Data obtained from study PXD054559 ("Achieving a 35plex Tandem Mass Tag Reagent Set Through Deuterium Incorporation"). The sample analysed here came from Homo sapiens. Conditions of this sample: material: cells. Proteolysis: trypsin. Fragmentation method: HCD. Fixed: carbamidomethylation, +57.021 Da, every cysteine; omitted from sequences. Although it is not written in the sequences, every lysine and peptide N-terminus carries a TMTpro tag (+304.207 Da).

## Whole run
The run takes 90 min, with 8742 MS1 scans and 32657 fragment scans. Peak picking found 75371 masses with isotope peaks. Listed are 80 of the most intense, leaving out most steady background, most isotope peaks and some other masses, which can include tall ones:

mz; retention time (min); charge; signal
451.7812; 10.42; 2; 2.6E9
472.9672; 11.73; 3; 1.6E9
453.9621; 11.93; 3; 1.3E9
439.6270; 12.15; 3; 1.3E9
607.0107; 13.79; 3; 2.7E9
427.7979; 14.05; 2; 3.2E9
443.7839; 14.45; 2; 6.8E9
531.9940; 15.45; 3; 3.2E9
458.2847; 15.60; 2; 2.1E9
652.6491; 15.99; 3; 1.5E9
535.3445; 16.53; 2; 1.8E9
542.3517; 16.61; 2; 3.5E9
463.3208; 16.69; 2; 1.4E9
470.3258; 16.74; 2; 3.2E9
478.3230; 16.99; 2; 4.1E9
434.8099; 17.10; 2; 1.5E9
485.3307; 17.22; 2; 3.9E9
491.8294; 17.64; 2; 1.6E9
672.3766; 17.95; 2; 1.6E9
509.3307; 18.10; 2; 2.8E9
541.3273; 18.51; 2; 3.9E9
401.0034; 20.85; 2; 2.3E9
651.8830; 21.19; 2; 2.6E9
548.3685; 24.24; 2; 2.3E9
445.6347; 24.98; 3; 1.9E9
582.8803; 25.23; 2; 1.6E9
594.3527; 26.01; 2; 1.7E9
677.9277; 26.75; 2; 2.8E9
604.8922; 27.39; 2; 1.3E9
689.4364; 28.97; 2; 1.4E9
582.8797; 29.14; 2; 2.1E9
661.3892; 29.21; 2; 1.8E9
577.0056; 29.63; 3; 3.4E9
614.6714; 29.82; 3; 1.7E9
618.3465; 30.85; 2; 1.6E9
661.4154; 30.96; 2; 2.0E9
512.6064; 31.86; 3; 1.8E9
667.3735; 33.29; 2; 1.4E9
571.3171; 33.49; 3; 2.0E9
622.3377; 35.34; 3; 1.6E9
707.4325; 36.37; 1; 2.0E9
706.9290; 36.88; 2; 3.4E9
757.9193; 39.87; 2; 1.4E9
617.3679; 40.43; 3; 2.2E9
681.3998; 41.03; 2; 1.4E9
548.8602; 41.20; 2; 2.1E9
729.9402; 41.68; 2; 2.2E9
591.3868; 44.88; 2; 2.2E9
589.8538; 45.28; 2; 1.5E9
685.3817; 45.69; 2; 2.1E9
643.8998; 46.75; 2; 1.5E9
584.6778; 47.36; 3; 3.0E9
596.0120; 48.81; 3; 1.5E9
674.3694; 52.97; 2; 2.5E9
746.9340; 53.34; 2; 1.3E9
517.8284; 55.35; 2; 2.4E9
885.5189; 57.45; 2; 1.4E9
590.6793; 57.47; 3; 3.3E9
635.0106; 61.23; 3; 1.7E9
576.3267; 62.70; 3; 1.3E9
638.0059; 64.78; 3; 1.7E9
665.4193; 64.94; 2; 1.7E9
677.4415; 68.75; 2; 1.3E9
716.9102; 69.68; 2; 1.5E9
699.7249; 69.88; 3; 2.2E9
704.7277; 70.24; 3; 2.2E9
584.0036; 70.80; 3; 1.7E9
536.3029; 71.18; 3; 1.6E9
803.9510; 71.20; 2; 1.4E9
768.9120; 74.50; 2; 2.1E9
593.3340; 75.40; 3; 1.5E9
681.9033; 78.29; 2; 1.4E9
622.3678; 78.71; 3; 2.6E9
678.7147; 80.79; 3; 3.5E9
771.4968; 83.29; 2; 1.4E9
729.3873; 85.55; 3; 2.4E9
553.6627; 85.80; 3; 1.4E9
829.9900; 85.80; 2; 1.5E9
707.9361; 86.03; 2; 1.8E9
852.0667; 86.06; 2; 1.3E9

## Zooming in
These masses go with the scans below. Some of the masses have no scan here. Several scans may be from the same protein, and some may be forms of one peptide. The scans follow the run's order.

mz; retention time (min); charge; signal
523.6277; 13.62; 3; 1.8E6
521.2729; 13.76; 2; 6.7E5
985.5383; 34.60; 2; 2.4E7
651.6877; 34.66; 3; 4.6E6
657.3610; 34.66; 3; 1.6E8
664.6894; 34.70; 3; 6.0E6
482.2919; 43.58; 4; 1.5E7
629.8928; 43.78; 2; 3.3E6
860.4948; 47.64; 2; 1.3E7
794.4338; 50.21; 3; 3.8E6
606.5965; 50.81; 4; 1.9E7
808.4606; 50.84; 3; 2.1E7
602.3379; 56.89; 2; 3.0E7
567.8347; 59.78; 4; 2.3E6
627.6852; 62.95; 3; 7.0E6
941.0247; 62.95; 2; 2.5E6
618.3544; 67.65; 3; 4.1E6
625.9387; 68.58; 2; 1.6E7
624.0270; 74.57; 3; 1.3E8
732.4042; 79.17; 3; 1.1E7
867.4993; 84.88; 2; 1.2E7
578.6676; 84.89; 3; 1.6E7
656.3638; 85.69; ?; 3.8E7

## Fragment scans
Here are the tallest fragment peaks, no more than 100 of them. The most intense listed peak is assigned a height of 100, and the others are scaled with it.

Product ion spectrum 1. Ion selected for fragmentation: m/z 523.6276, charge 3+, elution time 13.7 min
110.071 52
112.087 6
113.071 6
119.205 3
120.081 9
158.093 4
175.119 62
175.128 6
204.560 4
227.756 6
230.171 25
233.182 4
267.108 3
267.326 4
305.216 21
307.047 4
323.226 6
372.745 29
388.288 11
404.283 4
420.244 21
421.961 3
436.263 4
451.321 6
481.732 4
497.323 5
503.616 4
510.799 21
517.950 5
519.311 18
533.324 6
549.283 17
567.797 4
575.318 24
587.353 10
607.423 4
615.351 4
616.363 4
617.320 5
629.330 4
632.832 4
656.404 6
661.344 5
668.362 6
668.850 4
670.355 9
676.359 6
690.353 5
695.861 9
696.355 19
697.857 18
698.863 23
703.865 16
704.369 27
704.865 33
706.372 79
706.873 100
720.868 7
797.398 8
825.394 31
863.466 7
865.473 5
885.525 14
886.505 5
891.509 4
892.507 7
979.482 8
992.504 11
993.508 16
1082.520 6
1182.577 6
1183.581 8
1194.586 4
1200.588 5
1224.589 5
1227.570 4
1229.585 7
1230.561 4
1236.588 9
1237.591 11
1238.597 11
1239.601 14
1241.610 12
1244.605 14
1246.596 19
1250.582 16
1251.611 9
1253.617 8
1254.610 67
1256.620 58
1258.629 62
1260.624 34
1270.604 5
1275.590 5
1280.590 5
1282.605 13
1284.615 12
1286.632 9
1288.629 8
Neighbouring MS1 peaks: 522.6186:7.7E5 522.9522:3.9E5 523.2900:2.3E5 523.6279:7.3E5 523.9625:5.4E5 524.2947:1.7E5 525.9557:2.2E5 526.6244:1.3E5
What it could be: {"DEFEHKR": "secure, 98%"}
Protein: Heat shock 70 kDa protein 1A (HSPA1A, P0DMV8)
Fragment annotation: 110.071 Imm-H | 112.087 Imm-R-NH3 | 120.081 Imm-F | 158.093 y1-NH3 | 175.119 y1 | 305.216 intact tag | 372.745 y3 2+ | 420.244 b1 | 481.732 b5 2+ | 510.799 y5 2+ | 517.950 prec-NH3 3+ | 549.283 b2 | 575.318 y6 2+ | 607.423 y2 | 668.362 a3 | 696.355 b3 | 797.398 a4 | 825.394 b4

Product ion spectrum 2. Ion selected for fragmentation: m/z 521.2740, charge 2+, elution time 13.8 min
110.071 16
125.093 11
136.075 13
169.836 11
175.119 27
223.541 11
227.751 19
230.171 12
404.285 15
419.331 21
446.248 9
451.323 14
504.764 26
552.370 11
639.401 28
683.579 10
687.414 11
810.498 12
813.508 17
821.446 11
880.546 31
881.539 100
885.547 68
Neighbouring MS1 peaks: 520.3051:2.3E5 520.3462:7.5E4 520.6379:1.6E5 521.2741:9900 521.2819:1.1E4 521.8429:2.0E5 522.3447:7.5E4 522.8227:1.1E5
What it could be: unidentified

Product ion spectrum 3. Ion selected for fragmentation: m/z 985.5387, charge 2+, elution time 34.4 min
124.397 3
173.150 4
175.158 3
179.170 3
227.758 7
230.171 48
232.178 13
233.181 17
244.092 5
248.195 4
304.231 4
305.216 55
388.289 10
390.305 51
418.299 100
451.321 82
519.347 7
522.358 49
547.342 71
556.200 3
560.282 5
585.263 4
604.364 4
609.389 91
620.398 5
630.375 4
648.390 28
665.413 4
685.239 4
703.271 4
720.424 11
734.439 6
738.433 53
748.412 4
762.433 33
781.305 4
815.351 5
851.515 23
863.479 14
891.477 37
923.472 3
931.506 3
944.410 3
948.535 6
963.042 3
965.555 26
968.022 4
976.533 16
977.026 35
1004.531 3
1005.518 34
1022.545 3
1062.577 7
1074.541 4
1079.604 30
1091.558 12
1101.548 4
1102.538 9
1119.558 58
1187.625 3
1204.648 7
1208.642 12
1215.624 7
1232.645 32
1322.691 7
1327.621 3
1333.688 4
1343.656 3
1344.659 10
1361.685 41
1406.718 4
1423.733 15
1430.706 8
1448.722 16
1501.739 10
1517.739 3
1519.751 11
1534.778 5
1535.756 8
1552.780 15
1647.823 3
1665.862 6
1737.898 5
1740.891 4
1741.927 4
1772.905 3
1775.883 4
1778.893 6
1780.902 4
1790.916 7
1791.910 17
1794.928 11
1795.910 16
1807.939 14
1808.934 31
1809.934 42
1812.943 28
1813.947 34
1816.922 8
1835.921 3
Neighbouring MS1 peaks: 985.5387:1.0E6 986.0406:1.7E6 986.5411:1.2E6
What it could be: {"IETNENNLESAK": "secure, 99%"}
Protein: Cytoskeleton-associated protein 4 (CKAP4, Q07065)
Fragment annotation: 244.092 internal-NE | 305.216 intact tag | 390.305 a1 | 418.299 b1 | 451.321 y1 | 519.347 a2 | 522.358 y2 | 547.342 b2 | 609.389 y3 | 620.398 a3 | 630.375 b3-H2O | 648.390 b3 | 720.424 y4-H2O | 734.439 a4 | 738.433 y4 | 762.433 b4 | 851.515 y5 | 863.479 a5 | 891.477 b5 | 948.535 y6-NH3 | 965.555 y6 | 976.533 prec-H2O 2+ | 977.026 prec-NH3 2+ | 1005.518 b6 | 1062.577 y7-NH3 | 1079.604 y7 | 1101.548 b7-H2O | 1102.538 b7-NH3 | 1119.558 b7 | 1204.648 a8 | 1208.642 y8 | 1215.624 b8-NH3 | 1232.645 b8 | 1322.691 y9 | 1333.688 a9 | 1344.659 b9-NH3 | 1361.685 b9 | 1406.718 y10-NH3 | 1423.733 y10 | 1430.706 b10-H2O | 1448.722 b10 | 1501.739 b11-H2O | 1519.751 b11 | 1534.778 y11-H2O | 1535.756 y11-NH3 | 1552.780 y11

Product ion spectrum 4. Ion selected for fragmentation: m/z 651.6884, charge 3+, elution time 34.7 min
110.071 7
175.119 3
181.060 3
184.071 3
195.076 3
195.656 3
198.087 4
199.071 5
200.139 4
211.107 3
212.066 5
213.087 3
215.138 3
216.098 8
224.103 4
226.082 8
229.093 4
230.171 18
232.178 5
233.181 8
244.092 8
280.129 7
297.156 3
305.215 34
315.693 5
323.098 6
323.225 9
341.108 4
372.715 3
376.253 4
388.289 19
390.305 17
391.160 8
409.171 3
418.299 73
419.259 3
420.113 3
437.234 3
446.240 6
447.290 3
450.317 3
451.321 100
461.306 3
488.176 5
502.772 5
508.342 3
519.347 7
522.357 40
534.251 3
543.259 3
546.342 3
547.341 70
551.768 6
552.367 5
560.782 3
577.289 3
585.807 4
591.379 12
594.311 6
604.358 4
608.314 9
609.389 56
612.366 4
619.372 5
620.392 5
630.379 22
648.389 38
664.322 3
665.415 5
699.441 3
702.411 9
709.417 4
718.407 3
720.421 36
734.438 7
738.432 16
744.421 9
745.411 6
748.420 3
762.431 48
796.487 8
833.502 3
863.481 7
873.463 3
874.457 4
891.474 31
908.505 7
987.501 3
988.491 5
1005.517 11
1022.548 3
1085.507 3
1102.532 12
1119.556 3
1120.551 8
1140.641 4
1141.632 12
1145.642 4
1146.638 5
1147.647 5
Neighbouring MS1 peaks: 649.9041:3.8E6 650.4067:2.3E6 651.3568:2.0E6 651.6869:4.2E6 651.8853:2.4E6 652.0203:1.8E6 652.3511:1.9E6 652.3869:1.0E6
What it could be: no reliable match

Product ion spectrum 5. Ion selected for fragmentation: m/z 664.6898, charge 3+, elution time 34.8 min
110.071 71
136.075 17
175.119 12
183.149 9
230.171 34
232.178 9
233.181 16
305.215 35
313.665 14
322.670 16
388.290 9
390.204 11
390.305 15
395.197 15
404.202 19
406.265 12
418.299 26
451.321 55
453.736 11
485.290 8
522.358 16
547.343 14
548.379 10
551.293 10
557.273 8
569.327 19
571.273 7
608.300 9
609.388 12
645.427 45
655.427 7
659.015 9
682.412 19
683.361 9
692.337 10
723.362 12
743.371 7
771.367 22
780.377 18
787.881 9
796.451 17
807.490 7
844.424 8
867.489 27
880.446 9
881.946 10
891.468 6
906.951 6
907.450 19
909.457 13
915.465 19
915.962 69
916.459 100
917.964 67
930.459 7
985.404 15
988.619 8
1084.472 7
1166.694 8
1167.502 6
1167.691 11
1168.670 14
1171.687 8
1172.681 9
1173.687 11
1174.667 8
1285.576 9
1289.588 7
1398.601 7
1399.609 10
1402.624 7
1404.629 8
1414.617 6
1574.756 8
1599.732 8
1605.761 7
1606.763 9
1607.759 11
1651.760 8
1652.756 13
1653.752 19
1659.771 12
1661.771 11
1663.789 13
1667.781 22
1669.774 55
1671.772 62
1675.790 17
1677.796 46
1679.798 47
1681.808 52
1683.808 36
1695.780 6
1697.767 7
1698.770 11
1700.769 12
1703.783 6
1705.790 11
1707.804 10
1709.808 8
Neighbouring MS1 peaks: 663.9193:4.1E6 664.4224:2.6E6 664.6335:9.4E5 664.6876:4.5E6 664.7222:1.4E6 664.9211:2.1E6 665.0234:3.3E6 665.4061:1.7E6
What it could be: {"IETNENNLESAK and a sodium ion in place of a proton (+21.982 Da), position not fixed by the fragments": "outside chance, 30%"}
Protein: Cytoskeleton-associated protein 4 (CKAP4, Q07065), if the peptide is right
Fragment annotation: 305.215 intact tag | 390.305 a1 | 418.299 b1 | 451.321 y1 | 522.358 y2 | 547.343 b2 | 551.293 y7 2+ | 609.388 y3 | 659.015 prec-NH3 3+ | 723.362 y10 2+ | 787.881 y11 2+ | 891.468 b5 | 1574.756 y11

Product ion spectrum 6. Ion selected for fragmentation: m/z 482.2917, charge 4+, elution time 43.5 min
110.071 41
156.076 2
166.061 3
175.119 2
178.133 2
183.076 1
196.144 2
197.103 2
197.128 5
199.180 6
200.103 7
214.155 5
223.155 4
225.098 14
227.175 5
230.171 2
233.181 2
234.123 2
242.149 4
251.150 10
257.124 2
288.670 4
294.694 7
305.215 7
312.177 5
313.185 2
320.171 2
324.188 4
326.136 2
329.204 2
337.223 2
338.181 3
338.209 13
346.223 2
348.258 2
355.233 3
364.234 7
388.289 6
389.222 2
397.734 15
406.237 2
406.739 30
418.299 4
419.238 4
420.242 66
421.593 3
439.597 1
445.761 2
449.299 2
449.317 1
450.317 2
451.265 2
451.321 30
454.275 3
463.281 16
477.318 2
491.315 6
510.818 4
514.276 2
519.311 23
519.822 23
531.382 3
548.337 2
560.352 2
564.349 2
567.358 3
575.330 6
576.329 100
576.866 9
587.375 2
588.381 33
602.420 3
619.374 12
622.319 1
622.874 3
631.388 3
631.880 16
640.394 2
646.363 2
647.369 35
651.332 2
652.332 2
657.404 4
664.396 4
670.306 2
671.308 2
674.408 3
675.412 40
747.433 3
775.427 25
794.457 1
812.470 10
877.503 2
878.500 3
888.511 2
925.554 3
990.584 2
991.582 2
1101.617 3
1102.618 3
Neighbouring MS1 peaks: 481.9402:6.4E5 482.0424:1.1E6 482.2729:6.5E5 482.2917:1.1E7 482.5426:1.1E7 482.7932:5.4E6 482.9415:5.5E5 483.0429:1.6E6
What it could be: {"DVGAQILLHSHK": "secure, 99%"}
Protein: Cytosolic non-specific dipeptidase (CNDP2, Q96KP4)
Fragment annotation: 110.071 Imm-H | 197.103 internal-HS-CO | 199.180 internal-IL-CO | 200.103 internal-AQ | 214.155 internal-QI-CO | 223.155 internal-LH-CO | 225.098 internal-HS | 227.175 internal-IL | 242.149 internal-QI | 251.150 internal-LH | 257.124 internal-GAQ | 294.694 y2 2+ | 305.215 intact tag | 313.185 internal-AQI | 320.171 internal-LHS-H2O | 329.204 y3-H2O 2+ | 338.181 internal-LHS | 338.209 y3 2+ | 355.233 internal-QIL | 364.234 internal-LLH | 397.734 y4-H2O 2+ | 406.739 y4 2+ | 420.242 b1 | 451.265 internal-LLHS | 451.321 y1 | 454.275 y5-H2O 2+ | 463.281 y5 2+ | 477.318 internal-ILLH | 491.315 a2 | 510.818 y6-H2O 2+ | 519.311 b2 | 519.822 y6 2+ | 548.337 a3 | 567.358 y7-H2O 2+ | 576.329 b3 | 588.381 y2 | 619.374 a4 | 631.388 y8-H2O 2+ | 631.880 y8-NH3 2+ | 640.394 y8 2+ | 647.369 b4 | 657.404 y3-H2O | 675.412 y3 | 747.433 a5 | 775.427 b5 | 794.457 y4-H2O | 812.470 y4 | 888.511 b6 | 925.554 y5

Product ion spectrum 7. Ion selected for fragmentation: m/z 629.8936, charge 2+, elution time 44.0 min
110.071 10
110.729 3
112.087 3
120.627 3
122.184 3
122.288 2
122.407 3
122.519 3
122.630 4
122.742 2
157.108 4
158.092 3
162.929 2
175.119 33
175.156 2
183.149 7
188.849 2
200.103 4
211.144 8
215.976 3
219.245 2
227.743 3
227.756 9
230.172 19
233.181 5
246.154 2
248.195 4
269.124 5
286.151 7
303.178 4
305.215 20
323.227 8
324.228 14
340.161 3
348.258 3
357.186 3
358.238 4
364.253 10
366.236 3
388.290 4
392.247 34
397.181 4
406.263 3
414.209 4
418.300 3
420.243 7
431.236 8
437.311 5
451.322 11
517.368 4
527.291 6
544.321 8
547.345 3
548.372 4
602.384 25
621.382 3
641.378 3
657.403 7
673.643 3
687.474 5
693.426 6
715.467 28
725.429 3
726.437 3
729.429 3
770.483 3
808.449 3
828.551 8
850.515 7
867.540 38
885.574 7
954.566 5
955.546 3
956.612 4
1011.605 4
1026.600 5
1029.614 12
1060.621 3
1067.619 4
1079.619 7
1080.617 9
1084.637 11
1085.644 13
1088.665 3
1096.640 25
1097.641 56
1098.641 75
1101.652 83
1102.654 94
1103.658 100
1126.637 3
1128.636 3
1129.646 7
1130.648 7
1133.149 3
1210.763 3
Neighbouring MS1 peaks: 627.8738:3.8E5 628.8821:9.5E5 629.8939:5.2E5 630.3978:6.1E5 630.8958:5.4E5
What it could be: {"SPLLLGAQR": "secure, 99%"}
Protein: Rho guanine nucleotide exchange factor 26 (ARHGEF26, Q96DR7)
Fragment annotation: 112.087 Imm-R-NH3 | 157.108 y1-H2O | 158.092 y1-NH3 | 175.119 y1 | 286.151 y2-NH3 | 303.178 y2 | 305.215 intact tag | 324.228 internal-PLL | 357.186 y3-NH3 | 364.253 a1 | 392.247 b1 | 414.209 y4-NH3 | 431.236 y4 | 437.311 internal-PLLL | 527.291 y5-NH3 | 544.321 y5 | 602.384 b3 | 621.382 prec-NH3 2+ | 657.403 y6 | 687.474 a4 | 715.467 b4 | 770.483 y7 | 828.551 b5 | 850.515 y8-NH3 | 867.540 y8 | 885.574 b6 | 956.612 b7

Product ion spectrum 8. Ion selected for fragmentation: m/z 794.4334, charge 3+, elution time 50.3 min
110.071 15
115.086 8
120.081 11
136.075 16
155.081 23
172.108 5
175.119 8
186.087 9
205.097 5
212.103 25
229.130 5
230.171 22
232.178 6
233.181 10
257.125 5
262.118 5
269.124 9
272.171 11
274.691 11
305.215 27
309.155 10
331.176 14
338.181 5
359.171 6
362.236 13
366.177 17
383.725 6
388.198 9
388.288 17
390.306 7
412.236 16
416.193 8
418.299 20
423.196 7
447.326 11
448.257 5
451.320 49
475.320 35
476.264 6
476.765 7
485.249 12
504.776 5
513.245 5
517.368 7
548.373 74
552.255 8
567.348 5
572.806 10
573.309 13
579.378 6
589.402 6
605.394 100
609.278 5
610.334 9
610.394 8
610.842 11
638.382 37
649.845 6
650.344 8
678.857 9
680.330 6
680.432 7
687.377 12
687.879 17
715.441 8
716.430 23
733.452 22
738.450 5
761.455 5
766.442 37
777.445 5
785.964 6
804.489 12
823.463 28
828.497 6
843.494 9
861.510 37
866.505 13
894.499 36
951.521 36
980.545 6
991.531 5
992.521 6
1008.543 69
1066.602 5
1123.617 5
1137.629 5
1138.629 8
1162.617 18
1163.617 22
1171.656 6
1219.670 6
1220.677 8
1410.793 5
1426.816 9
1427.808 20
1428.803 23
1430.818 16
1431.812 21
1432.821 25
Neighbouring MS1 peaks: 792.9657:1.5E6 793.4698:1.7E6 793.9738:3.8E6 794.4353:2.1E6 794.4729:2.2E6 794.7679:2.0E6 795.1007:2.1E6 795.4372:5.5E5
What it could be: {"GLYQGAGGPGPGGFGAQGPK": "secure, 99%"}
Protein: Heat shock 70 kDa protein 1A (HSPA1A, P0DMV8)
Fragment annotation: 120.081 Imm-F | 136.075 Imm-Y | 155.081 internal-GP | 186.087 internal-QG | 205.097 internal-GF | 212.103 internal-GGP | 257.125 internal-QGA | 262.118 internal-GGF | 269.124 internal-GGPG | 274.691 y2 2+ | 305.215 intact tag | 309.155 internal-GPGP | 359.171 internal-PGGF | 362.236 b1 | 366.177 internal-PGPGG | 416.193 internal-PGGFG | 447.326 a2 | 451.320 y1 | 475.320 b2 | 513.245 internal-PGPGGF | 548.373 y2 | 605.394 y3 | 610.394 a3 | 638.382 b3 | 687.377 y12 2+ | 687.879 y12 2+ 13C | 715.441 y4-H2O | 716.430 y4-NH3 | 733.452 y4 | 738.450 a4 | 766.442 b4 | 804.489 y5 | 823.463 b5 | 861.510 y6 | 866.505 a6 | 894.499 b6 | 951.521 b7 | 980.545 a8 | 1008.543 b8 | 1162.617 b10 | 1163.617 b10 13C | 1219.670 y10 | 1220.677 y10 13C

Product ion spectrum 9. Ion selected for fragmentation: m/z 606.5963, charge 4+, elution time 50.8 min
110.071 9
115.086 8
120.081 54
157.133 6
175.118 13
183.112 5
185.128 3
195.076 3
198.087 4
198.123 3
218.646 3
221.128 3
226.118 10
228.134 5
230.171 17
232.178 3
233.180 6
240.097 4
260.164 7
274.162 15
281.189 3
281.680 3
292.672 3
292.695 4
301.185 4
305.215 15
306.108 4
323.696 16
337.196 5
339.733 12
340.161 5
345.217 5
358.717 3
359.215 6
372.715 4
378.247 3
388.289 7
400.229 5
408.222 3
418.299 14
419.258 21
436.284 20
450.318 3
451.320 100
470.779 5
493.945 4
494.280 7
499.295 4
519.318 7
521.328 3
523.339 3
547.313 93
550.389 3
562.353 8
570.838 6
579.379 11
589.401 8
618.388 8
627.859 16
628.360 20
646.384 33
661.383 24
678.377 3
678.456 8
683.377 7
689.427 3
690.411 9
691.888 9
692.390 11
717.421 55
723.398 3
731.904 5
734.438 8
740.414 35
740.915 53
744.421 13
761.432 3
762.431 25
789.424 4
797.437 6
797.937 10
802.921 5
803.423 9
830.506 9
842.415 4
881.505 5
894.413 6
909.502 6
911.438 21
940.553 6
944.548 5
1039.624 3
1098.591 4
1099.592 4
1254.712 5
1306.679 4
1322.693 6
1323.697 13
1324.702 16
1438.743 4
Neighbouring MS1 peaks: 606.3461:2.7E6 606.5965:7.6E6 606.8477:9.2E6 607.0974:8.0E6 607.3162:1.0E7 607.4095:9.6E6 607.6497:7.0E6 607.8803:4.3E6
What it could be: {"NQVALNPQNTVFDAKR": "secure, 99%"}
Protein: Heat shock 70 kDa protein 1A (HSPA1A, P0DMV8)
Fragment annotation: 120.081 Imm-F | 175.118 y1 | 305.215 intact tag | 339.733 y3 2+ | 340.161 internal-NPQ | 419.258 b1 | 470.779 y5 2+ | 493.945 y10 3+ | 494.280 y10 3+ 13C | 519.318 a2 | 547.313 b2 | 570.838 y7 2+ | 618.388 a3 | 627.859 y8 2+ | 628.360 y8 2+ 13C | 646.384 b3 | 678.456 y3 | 683.377 y9-NH3 2+ | 689.427 a4 | 691.888 y9 2+ | 692.390 y9 2+ 13C | 717.421 b4 | 731.904 y10-NH3 2+ | 740.414 y10 2+ | 740.915 y10 2+ 13C | 797.437 y11 2+ | 797.937 y11 2+ 13C | 830.506 b5 | 940.553 y5 | 944.548 b6 | 1039.624 y6 | 1254.712 y8

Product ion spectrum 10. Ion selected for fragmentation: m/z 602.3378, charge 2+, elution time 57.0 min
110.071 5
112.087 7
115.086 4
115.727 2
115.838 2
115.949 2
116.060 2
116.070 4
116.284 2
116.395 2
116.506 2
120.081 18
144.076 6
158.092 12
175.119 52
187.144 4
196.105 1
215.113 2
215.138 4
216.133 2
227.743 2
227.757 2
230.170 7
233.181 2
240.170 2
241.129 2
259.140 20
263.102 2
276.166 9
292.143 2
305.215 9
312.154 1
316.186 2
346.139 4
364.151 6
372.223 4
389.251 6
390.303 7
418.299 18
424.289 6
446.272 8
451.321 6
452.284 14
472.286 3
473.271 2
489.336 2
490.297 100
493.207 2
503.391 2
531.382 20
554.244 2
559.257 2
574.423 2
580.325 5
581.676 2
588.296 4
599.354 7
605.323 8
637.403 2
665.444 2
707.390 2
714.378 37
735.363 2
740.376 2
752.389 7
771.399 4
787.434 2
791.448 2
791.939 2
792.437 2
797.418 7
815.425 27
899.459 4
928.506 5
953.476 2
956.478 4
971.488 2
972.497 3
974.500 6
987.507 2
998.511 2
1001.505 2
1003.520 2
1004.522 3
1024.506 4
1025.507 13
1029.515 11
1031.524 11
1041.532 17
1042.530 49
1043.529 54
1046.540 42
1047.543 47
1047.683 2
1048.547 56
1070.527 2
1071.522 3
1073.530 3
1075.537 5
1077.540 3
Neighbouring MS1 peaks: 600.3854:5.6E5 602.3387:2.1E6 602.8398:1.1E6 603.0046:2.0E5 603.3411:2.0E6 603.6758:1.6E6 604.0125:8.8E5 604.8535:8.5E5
What it could be: {"FFDTITR": "secure, 99%"}
Protein: Nuclear exosome regulator NRDE2 (NRDE2, Q9H7Z3)
Fragment annotation: 112.087 Imm-R-NH3 | 120.081 Imm-F | 158.092 y1-NH3 | 175.119 y1 | 259.140 y2-NH3 | 276.166 y2 | 305.215 intact tag | 316.186 internal-TIT | 346.139 internal-FDT-H2O | 364.151 internal-FDT | 372.223 y3-NH3 | 389.251 y3 | 424.289 a1 | 452.284 b1 | 472.286 y4-H2O | 473.271 y4-NH3 | 490.297 y4 | 588.296 y5-NH3 | 599.354 b2 | 605.323 y5 | 714.378 b3 | 735.363 y6-NH3 | 752.389 y6 | 787.434 a4 | 797.418 b4-H2O | 815.425 b4 | 928.506 b5

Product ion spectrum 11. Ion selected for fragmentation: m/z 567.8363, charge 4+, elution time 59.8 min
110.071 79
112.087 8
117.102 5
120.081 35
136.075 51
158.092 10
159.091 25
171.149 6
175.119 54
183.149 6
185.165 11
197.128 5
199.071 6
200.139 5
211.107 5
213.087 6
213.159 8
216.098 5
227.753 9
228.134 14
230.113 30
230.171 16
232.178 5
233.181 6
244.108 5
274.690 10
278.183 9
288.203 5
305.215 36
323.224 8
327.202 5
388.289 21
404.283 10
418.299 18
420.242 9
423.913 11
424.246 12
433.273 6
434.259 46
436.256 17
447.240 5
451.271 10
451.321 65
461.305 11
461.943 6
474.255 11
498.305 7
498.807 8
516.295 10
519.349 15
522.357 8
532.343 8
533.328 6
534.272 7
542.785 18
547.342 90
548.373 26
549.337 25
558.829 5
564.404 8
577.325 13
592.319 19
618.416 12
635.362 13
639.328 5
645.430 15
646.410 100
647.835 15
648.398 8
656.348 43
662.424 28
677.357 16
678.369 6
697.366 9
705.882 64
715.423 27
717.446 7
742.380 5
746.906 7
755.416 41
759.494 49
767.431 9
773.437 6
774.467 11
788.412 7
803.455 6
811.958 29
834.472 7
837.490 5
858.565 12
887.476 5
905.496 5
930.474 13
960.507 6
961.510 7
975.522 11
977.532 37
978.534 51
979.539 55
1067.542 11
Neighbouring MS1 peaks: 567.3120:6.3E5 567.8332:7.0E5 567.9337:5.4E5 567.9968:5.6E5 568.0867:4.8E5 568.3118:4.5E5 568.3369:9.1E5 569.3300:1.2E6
What it could be: {"ELVLVVQVHNRPEYLR": "secure, 99%"}
Protein: Alpha-1,6-mannosyl-glycoprotein 2-beta-N-acetylglucosaminyltransferase (MGAT2, Q10469)
Fragment annotation: 110.071 Imm-H | 112.087 Imm-R-NH3 | 136.075 Imm-Y | 158.092 y1-NH3 | 175.119 y1 | 185.165 internal-LV-CO | 200.139 internal-VQ-CO | 213.159 internal-LV | 228.134 internal-VQ | 288.203 y2 | 305.215 intact tag | 327.202 internal-VVQ | 434.259 b1 | 451.271 y3 | 474.255 y7 2+ | 519.349 a2 | 534.272 y8-NH3 2+ | 542.785 y8 2+ | 547.342 b2 | 592.319 y9 2+ | 618.416 a3 | 646.410 b3 | 647.835 y10-NH3 2+ | 656.348 y10 2+ | 677.357 y5 | 697.366 y11-NH3 2+ | 705.882 y11 2+ | 746.906 y12-NH3 2+ | 755.416 y12 2+ | 759.494 b4 | 811.958 y13 2+ | 858.565 b5 | 930.474 y7-NH3 | 1067.542 y8-NH3

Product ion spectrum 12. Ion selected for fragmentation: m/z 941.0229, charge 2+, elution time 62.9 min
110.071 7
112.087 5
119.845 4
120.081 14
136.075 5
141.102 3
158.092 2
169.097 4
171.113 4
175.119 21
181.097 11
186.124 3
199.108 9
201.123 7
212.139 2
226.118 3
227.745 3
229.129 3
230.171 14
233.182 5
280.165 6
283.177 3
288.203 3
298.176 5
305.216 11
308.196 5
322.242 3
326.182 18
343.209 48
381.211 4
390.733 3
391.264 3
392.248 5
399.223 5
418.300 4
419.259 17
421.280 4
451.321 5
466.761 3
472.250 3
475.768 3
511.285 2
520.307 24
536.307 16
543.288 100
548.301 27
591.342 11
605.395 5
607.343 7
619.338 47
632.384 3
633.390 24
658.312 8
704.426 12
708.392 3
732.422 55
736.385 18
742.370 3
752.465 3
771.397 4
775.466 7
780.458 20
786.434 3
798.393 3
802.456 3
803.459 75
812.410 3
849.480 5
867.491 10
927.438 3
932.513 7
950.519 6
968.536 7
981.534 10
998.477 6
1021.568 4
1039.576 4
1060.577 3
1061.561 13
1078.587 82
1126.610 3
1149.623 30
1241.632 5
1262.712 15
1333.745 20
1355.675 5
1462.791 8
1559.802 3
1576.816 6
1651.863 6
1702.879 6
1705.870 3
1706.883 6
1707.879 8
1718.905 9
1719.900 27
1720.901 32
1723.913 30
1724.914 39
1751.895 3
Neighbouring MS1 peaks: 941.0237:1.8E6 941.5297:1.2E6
What it could be: {"NEALAPPLLDAEPAR": "secure, 99%"}
Protein: Alpha-1,6-mannosyl-glycoprotein 2-beta-N-acetylglucosaminyltransferase (MGAT2, Q10469)
Fragment annotation: 112.087 Imm-R-NH3 | 141.102 internal-AP-CO | 158.092 y1-NH3 | 169.097 internal-AP | 175.119 y1 | 229.129 y2-NH3 | 305.216 intact tag | 308.196 internal-PPL | 326.182 y3-NH3 | 343.209 y3 | 391.264 a1 | 419.259 b1 | 421.280 internal-PPLL | 472.250 y4 | 520.307 a2 | 536.307 internal-PPLLD | 543.288 y5 | 548.301 b2 | 591.342 a3 | 607.343 internal-PPLLDA | 619.338 b3 | 658.312 y6 | 704.426 a4 | 732.422 b4 | 771.397 y7 | 775.466 a5 | 786.434 b5-NH3 | 803.459 b5 | 932.513 prec-NH3 2+ | 981.534 y9 | 1060.577 y10-H2O | 1061.561 y10-NH3 | 1078.587 y10 | 1149.623 y11 | 1262.712 y12 | 1333.745 y13 | 1462.791 y14

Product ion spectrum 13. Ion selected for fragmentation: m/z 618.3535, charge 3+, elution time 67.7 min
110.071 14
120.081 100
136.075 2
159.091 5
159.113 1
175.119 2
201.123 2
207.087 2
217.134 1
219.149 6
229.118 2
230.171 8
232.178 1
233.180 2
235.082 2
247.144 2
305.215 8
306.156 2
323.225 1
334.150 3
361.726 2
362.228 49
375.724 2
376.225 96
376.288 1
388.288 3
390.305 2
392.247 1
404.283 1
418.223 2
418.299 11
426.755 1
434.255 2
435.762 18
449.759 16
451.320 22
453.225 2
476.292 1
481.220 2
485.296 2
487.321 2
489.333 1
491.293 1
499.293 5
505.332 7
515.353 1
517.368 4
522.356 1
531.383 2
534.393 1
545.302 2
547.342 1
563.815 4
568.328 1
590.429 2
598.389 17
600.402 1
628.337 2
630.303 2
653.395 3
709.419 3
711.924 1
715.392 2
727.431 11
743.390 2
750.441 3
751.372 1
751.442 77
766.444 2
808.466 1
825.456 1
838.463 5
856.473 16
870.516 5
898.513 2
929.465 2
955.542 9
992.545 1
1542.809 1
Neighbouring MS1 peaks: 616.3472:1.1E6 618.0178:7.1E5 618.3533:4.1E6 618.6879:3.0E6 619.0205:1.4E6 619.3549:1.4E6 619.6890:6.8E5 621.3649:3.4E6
What it could be: {"LVN[Ammonia-loss]HFVEEFK": "favoured, 75%"}
Protein: Heat shock 70 kDa protein 1A (HSPA1A, P0DMV8), if the peptide is right
Fragment annotation: 110.071 Imm-H | 120.081 Imm-F | 201.123 internal-VE-CO | 207.087 internal-N[Ammonia-loss]H-CO | 219.149 internal-FV-CO | 229.118 internal-VE | 235.082 internal-N[Ammonia-loss]H | 247.144 internal-FV | 305.215 intact tag | 334.150 internal-VN[Ammonia-loss]H | 376.225 b4 2+ | 390.305 a1 | 418.299 b1 | 449.759 b5 2+ | 451.320 y1 | 481.220 internal-VN[Ammonia-loss]HF | 499.293 b6 2+ | 517.368 b2 | 563.815 b7 2+ | 598.389 y2 | 628.337 b8 2+ | 709.419 y3-H2O | 727.431 y3 | 751.442 b4 | 838.463 y4-H2O | 856.473 y4 | 870.516 a5 | 898.513 b5 | 955.542 y5

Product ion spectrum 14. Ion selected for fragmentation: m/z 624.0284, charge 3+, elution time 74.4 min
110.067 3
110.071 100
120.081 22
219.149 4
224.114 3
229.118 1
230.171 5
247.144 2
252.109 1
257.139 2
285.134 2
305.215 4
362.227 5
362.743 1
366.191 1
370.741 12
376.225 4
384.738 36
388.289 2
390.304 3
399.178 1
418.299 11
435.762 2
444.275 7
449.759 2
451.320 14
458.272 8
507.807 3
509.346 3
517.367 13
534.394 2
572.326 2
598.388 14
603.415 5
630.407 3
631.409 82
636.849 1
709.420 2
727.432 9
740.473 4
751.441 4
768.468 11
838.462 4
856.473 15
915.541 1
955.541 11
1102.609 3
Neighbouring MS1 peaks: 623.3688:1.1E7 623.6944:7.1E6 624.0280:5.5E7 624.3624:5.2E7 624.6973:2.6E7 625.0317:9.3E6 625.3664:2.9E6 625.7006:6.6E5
What it could be: {"LVNHFVEEFK": "secure, 99%"}
Protein: Heat shock 70 kDa protein 1A (HSPA1A, P0DMV8)
Fragment annotation: 110.071 Imm-H | 120.081 Imm-F | 219.149 internal-FV-CO | 224.114 internal-NH-CO | 229.118 internal-VE | 247.144 internal-FV | 252.109 internal-NH | 257.139 internal-HF-CO | 285.134 internal-HF | 305.215 intact tag | 376.225 b4-NH3 2+ | 384.738 b4 2+ | 390.304 a1 | 399.178 internal-NHF | 418.299 b1 | 449.759 b5-NH3 2+ | 451.320 y1 | 458.272 b5 2+ | 507.807 b6 2+ | 517.367 b2 | 572.326 b7 2+ | 598.388 y2 | 603.415 a3 | 631.409 b3 | 636.849 b8 2+ | 709.420 y3-H2O | 727.432 y3 | 740.473 a4 | 751.441 b4-NH3 | 768.468 b4 | 838.462 y4-H2O | 856.473 y4 | 915.541 b5 | 955.541 y5 | 1102.609 y6

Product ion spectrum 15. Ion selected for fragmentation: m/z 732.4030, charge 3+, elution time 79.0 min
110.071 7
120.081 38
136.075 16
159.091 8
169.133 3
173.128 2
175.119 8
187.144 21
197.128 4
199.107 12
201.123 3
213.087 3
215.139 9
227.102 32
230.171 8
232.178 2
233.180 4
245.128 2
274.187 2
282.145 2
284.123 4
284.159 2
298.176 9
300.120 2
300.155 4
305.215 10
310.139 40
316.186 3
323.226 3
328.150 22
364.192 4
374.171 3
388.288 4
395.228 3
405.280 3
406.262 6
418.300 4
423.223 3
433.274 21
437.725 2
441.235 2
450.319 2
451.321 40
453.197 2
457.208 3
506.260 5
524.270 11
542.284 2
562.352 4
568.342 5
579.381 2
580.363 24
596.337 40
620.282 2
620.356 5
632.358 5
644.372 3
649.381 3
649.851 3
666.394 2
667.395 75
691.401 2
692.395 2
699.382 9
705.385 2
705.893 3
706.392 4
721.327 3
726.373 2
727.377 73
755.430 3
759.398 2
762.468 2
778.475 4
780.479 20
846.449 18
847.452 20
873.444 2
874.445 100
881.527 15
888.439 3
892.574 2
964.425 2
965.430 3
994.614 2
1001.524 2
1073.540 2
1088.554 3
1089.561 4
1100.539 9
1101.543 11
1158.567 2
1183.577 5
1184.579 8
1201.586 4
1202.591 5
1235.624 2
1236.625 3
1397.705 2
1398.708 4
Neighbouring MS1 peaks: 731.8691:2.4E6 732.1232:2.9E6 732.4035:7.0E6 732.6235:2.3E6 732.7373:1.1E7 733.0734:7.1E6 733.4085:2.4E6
What it could be: {"QYMFPETLTISEK": "secure, 99%"}
Protein: Alpha-1,6-mannosyl-glycoprotein 2-beta-N-acetylglucosaminyltransferase (MGAT2, Q10469)
Fragment annotation: 120.081 Imm-F | 136.075 Imm-Y | 173.128 internal-IS-CO | 187.144 internal-TL-CO | 197.128 internal-TL-H2O | 199.107 internal-PE-CO | 201.123 internal-IS | 215.139 internal-TL | 227.102 internal-PE | 245.128 internal-FP | 298.176 internal-TLT-H2O | 305.215 intact tag | 310.139 internal-PET-H2O | 316.186 internal-TLT | 328.150 internal-PET | 374.171 internal-FPE | 405.280 a1 | 433.274 b1 | 441.235 internal-PETL | 451.321 y1 | 542.284 internal-PETLT | 562.352 y2-H2O | 568.342 a2 | 580.363 y2 | 596.337 b2 | 649.381 y3-H2O | 667.395 y3 | 699.382 a3 | 727.377 b3 | 762.468 y4-H2O | 780.479 y4 | 846.449 a4 | 874.445 b4 | 881.527 y5 | 994.614 y6 | 1100.539 b6 | 1101.543 b6 13C | 1183.577 b7-H2O | 1201.586 b7 | 1202.591 b7 13C | 1397.705 b9-H2O

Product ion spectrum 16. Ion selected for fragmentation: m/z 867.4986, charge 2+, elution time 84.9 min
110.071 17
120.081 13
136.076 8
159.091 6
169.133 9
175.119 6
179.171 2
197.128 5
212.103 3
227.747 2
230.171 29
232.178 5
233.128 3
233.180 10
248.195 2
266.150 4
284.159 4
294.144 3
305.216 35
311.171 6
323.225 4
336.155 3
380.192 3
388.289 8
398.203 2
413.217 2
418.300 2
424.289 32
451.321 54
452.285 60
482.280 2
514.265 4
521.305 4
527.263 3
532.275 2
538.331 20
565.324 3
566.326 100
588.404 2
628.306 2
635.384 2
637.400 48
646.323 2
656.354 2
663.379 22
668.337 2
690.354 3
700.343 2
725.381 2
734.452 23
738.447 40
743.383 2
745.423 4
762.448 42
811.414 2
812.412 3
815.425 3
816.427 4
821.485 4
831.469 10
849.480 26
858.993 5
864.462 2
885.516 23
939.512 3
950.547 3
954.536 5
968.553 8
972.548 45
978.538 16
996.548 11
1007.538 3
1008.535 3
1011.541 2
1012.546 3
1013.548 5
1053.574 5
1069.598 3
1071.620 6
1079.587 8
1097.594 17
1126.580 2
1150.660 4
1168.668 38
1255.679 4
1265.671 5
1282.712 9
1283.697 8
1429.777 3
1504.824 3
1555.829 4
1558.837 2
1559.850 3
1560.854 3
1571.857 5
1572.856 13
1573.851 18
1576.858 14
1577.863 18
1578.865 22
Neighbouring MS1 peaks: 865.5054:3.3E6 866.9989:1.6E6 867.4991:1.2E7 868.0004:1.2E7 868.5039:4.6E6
What it could be: {"FNPVSFTWK": "secure, 99%"}
Protein: Kelch domain-containing protein 3 (KLHDC3, Q9BQ90)
Fragment annotation: 120.081 Imm-F | 159.091 Imm-W | 169.133 internal-PV-CO | 197.128 internal-PV | 212.103 internal-NP | 266.150 internal-PVS-H2O | 284.159 internal-PVS | 305.216 intact tag | 311.171 internal-NPV | 336.155 internal-SFT | 398.203 internal-NPVS | 424.289 a1 | 451.321 y1 | 452.285 b1 | 532.275 internal-PVSFT | 538.331 a2 | 566.326 b2 | 635.384 a3 | 637.400 y2 | 663.379 b3 | 734.452 a4 | 738.447 y3 | 745.423 b4-NH3 | 762.448 b4 | 821.485 a5 | 831.469 b5-H2O | 849.480 b5 | 858.993 prec-NH3 2+ | 885.516 y4 | 954.536 y5-H2O | 968.553 a6 | 972.548 y5 | 978.538 b6-H2O | 996.548 b6 | 1069.598 a7 | 1071.620 y6 | 1079.587 b7-H2O | 1097.594 b7 | 1150.660 y7-H2O | 1168.668 y7 | 1265.671 b8-H2O | 1282.712 y8

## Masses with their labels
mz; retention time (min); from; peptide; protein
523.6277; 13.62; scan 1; DEFEHKR; HSPA1A
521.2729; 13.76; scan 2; unknown; -
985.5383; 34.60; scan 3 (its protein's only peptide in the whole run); IETNENNLESAK; CKAP4 (rests on one peptide)
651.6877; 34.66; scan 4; unknown; -
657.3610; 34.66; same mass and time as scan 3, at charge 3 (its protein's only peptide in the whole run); IETNENNLESAK; CKAP4 (rests on one peptide)
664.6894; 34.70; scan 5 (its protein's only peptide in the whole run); IETNENNLESAK and a sodium ion in place of a proton (+21.982 Da), position not fixed by the fragments (only a guess); CKAP4, if the peptide is right (rests on one peptide)
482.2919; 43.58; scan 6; DVGAQILLHSHK; CNDP2
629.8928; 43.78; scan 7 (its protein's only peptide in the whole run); SPLLLGAQR; ARHGEF26 (rests on one peptide)
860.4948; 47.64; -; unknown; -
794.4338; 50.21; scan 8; GLYQGAGGPGPGGFGAQGPK; HSPA1A
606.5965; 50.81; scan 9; NQVALNPQNTVFDAKR; HSPA1A
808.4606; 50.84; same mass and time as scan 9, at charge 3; NQVALNPQNTVFDAKR; HSPA1A
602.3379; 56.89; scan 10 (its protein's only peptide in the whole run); FFDTITR; NRDE2 (rests on one peptide)
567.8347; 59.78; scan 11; ELVLVVQVHNRPEYLR; MGAT2
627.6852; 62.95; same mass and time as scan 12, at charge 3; NEALAPPLLDAEPAR; MGAT2
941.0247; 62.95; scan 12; NEALAPPLLDAEPAR; MGAT2
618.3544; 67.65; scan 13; LVN[Ammonia-loss]HFVEEFK (uncertain); HSPA1A, if the peptide is right
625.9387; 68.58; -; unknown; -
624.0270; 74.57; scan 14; LVNHFVEEFK; HSPA1A
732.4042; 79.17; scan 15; QYMFPETLTISEK; MGAT2
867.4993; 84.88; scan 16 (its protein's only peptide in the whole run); FNPVSFTWK; KLHDC3 (rests on one peptide)
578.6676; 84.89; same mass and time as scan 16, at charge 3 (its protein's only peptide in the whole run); FNPVSFTWK; KLHDC3 (rests on one peptide)
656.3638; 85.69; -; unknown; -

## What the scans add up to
- Scans 1, 8, 9 and 14: 4 peptides of Heat shock 70 kDa protein 1A (HSPA1A, P0DMV8). These scans cover residues 57-72, 237-246, 590-596 and 609-628 of its 641 residues. Scan 13 may belong here too.
- Scans 11, 12 and 15: 3 peptides of Alpha-1,6-mannosyl-glycoprotein 2-beta-N-acetylglucosaminyltransferase (MGAT2, Q10469). These scans cover residues 34-48, 117-132 and 404-416 of its 447 residues.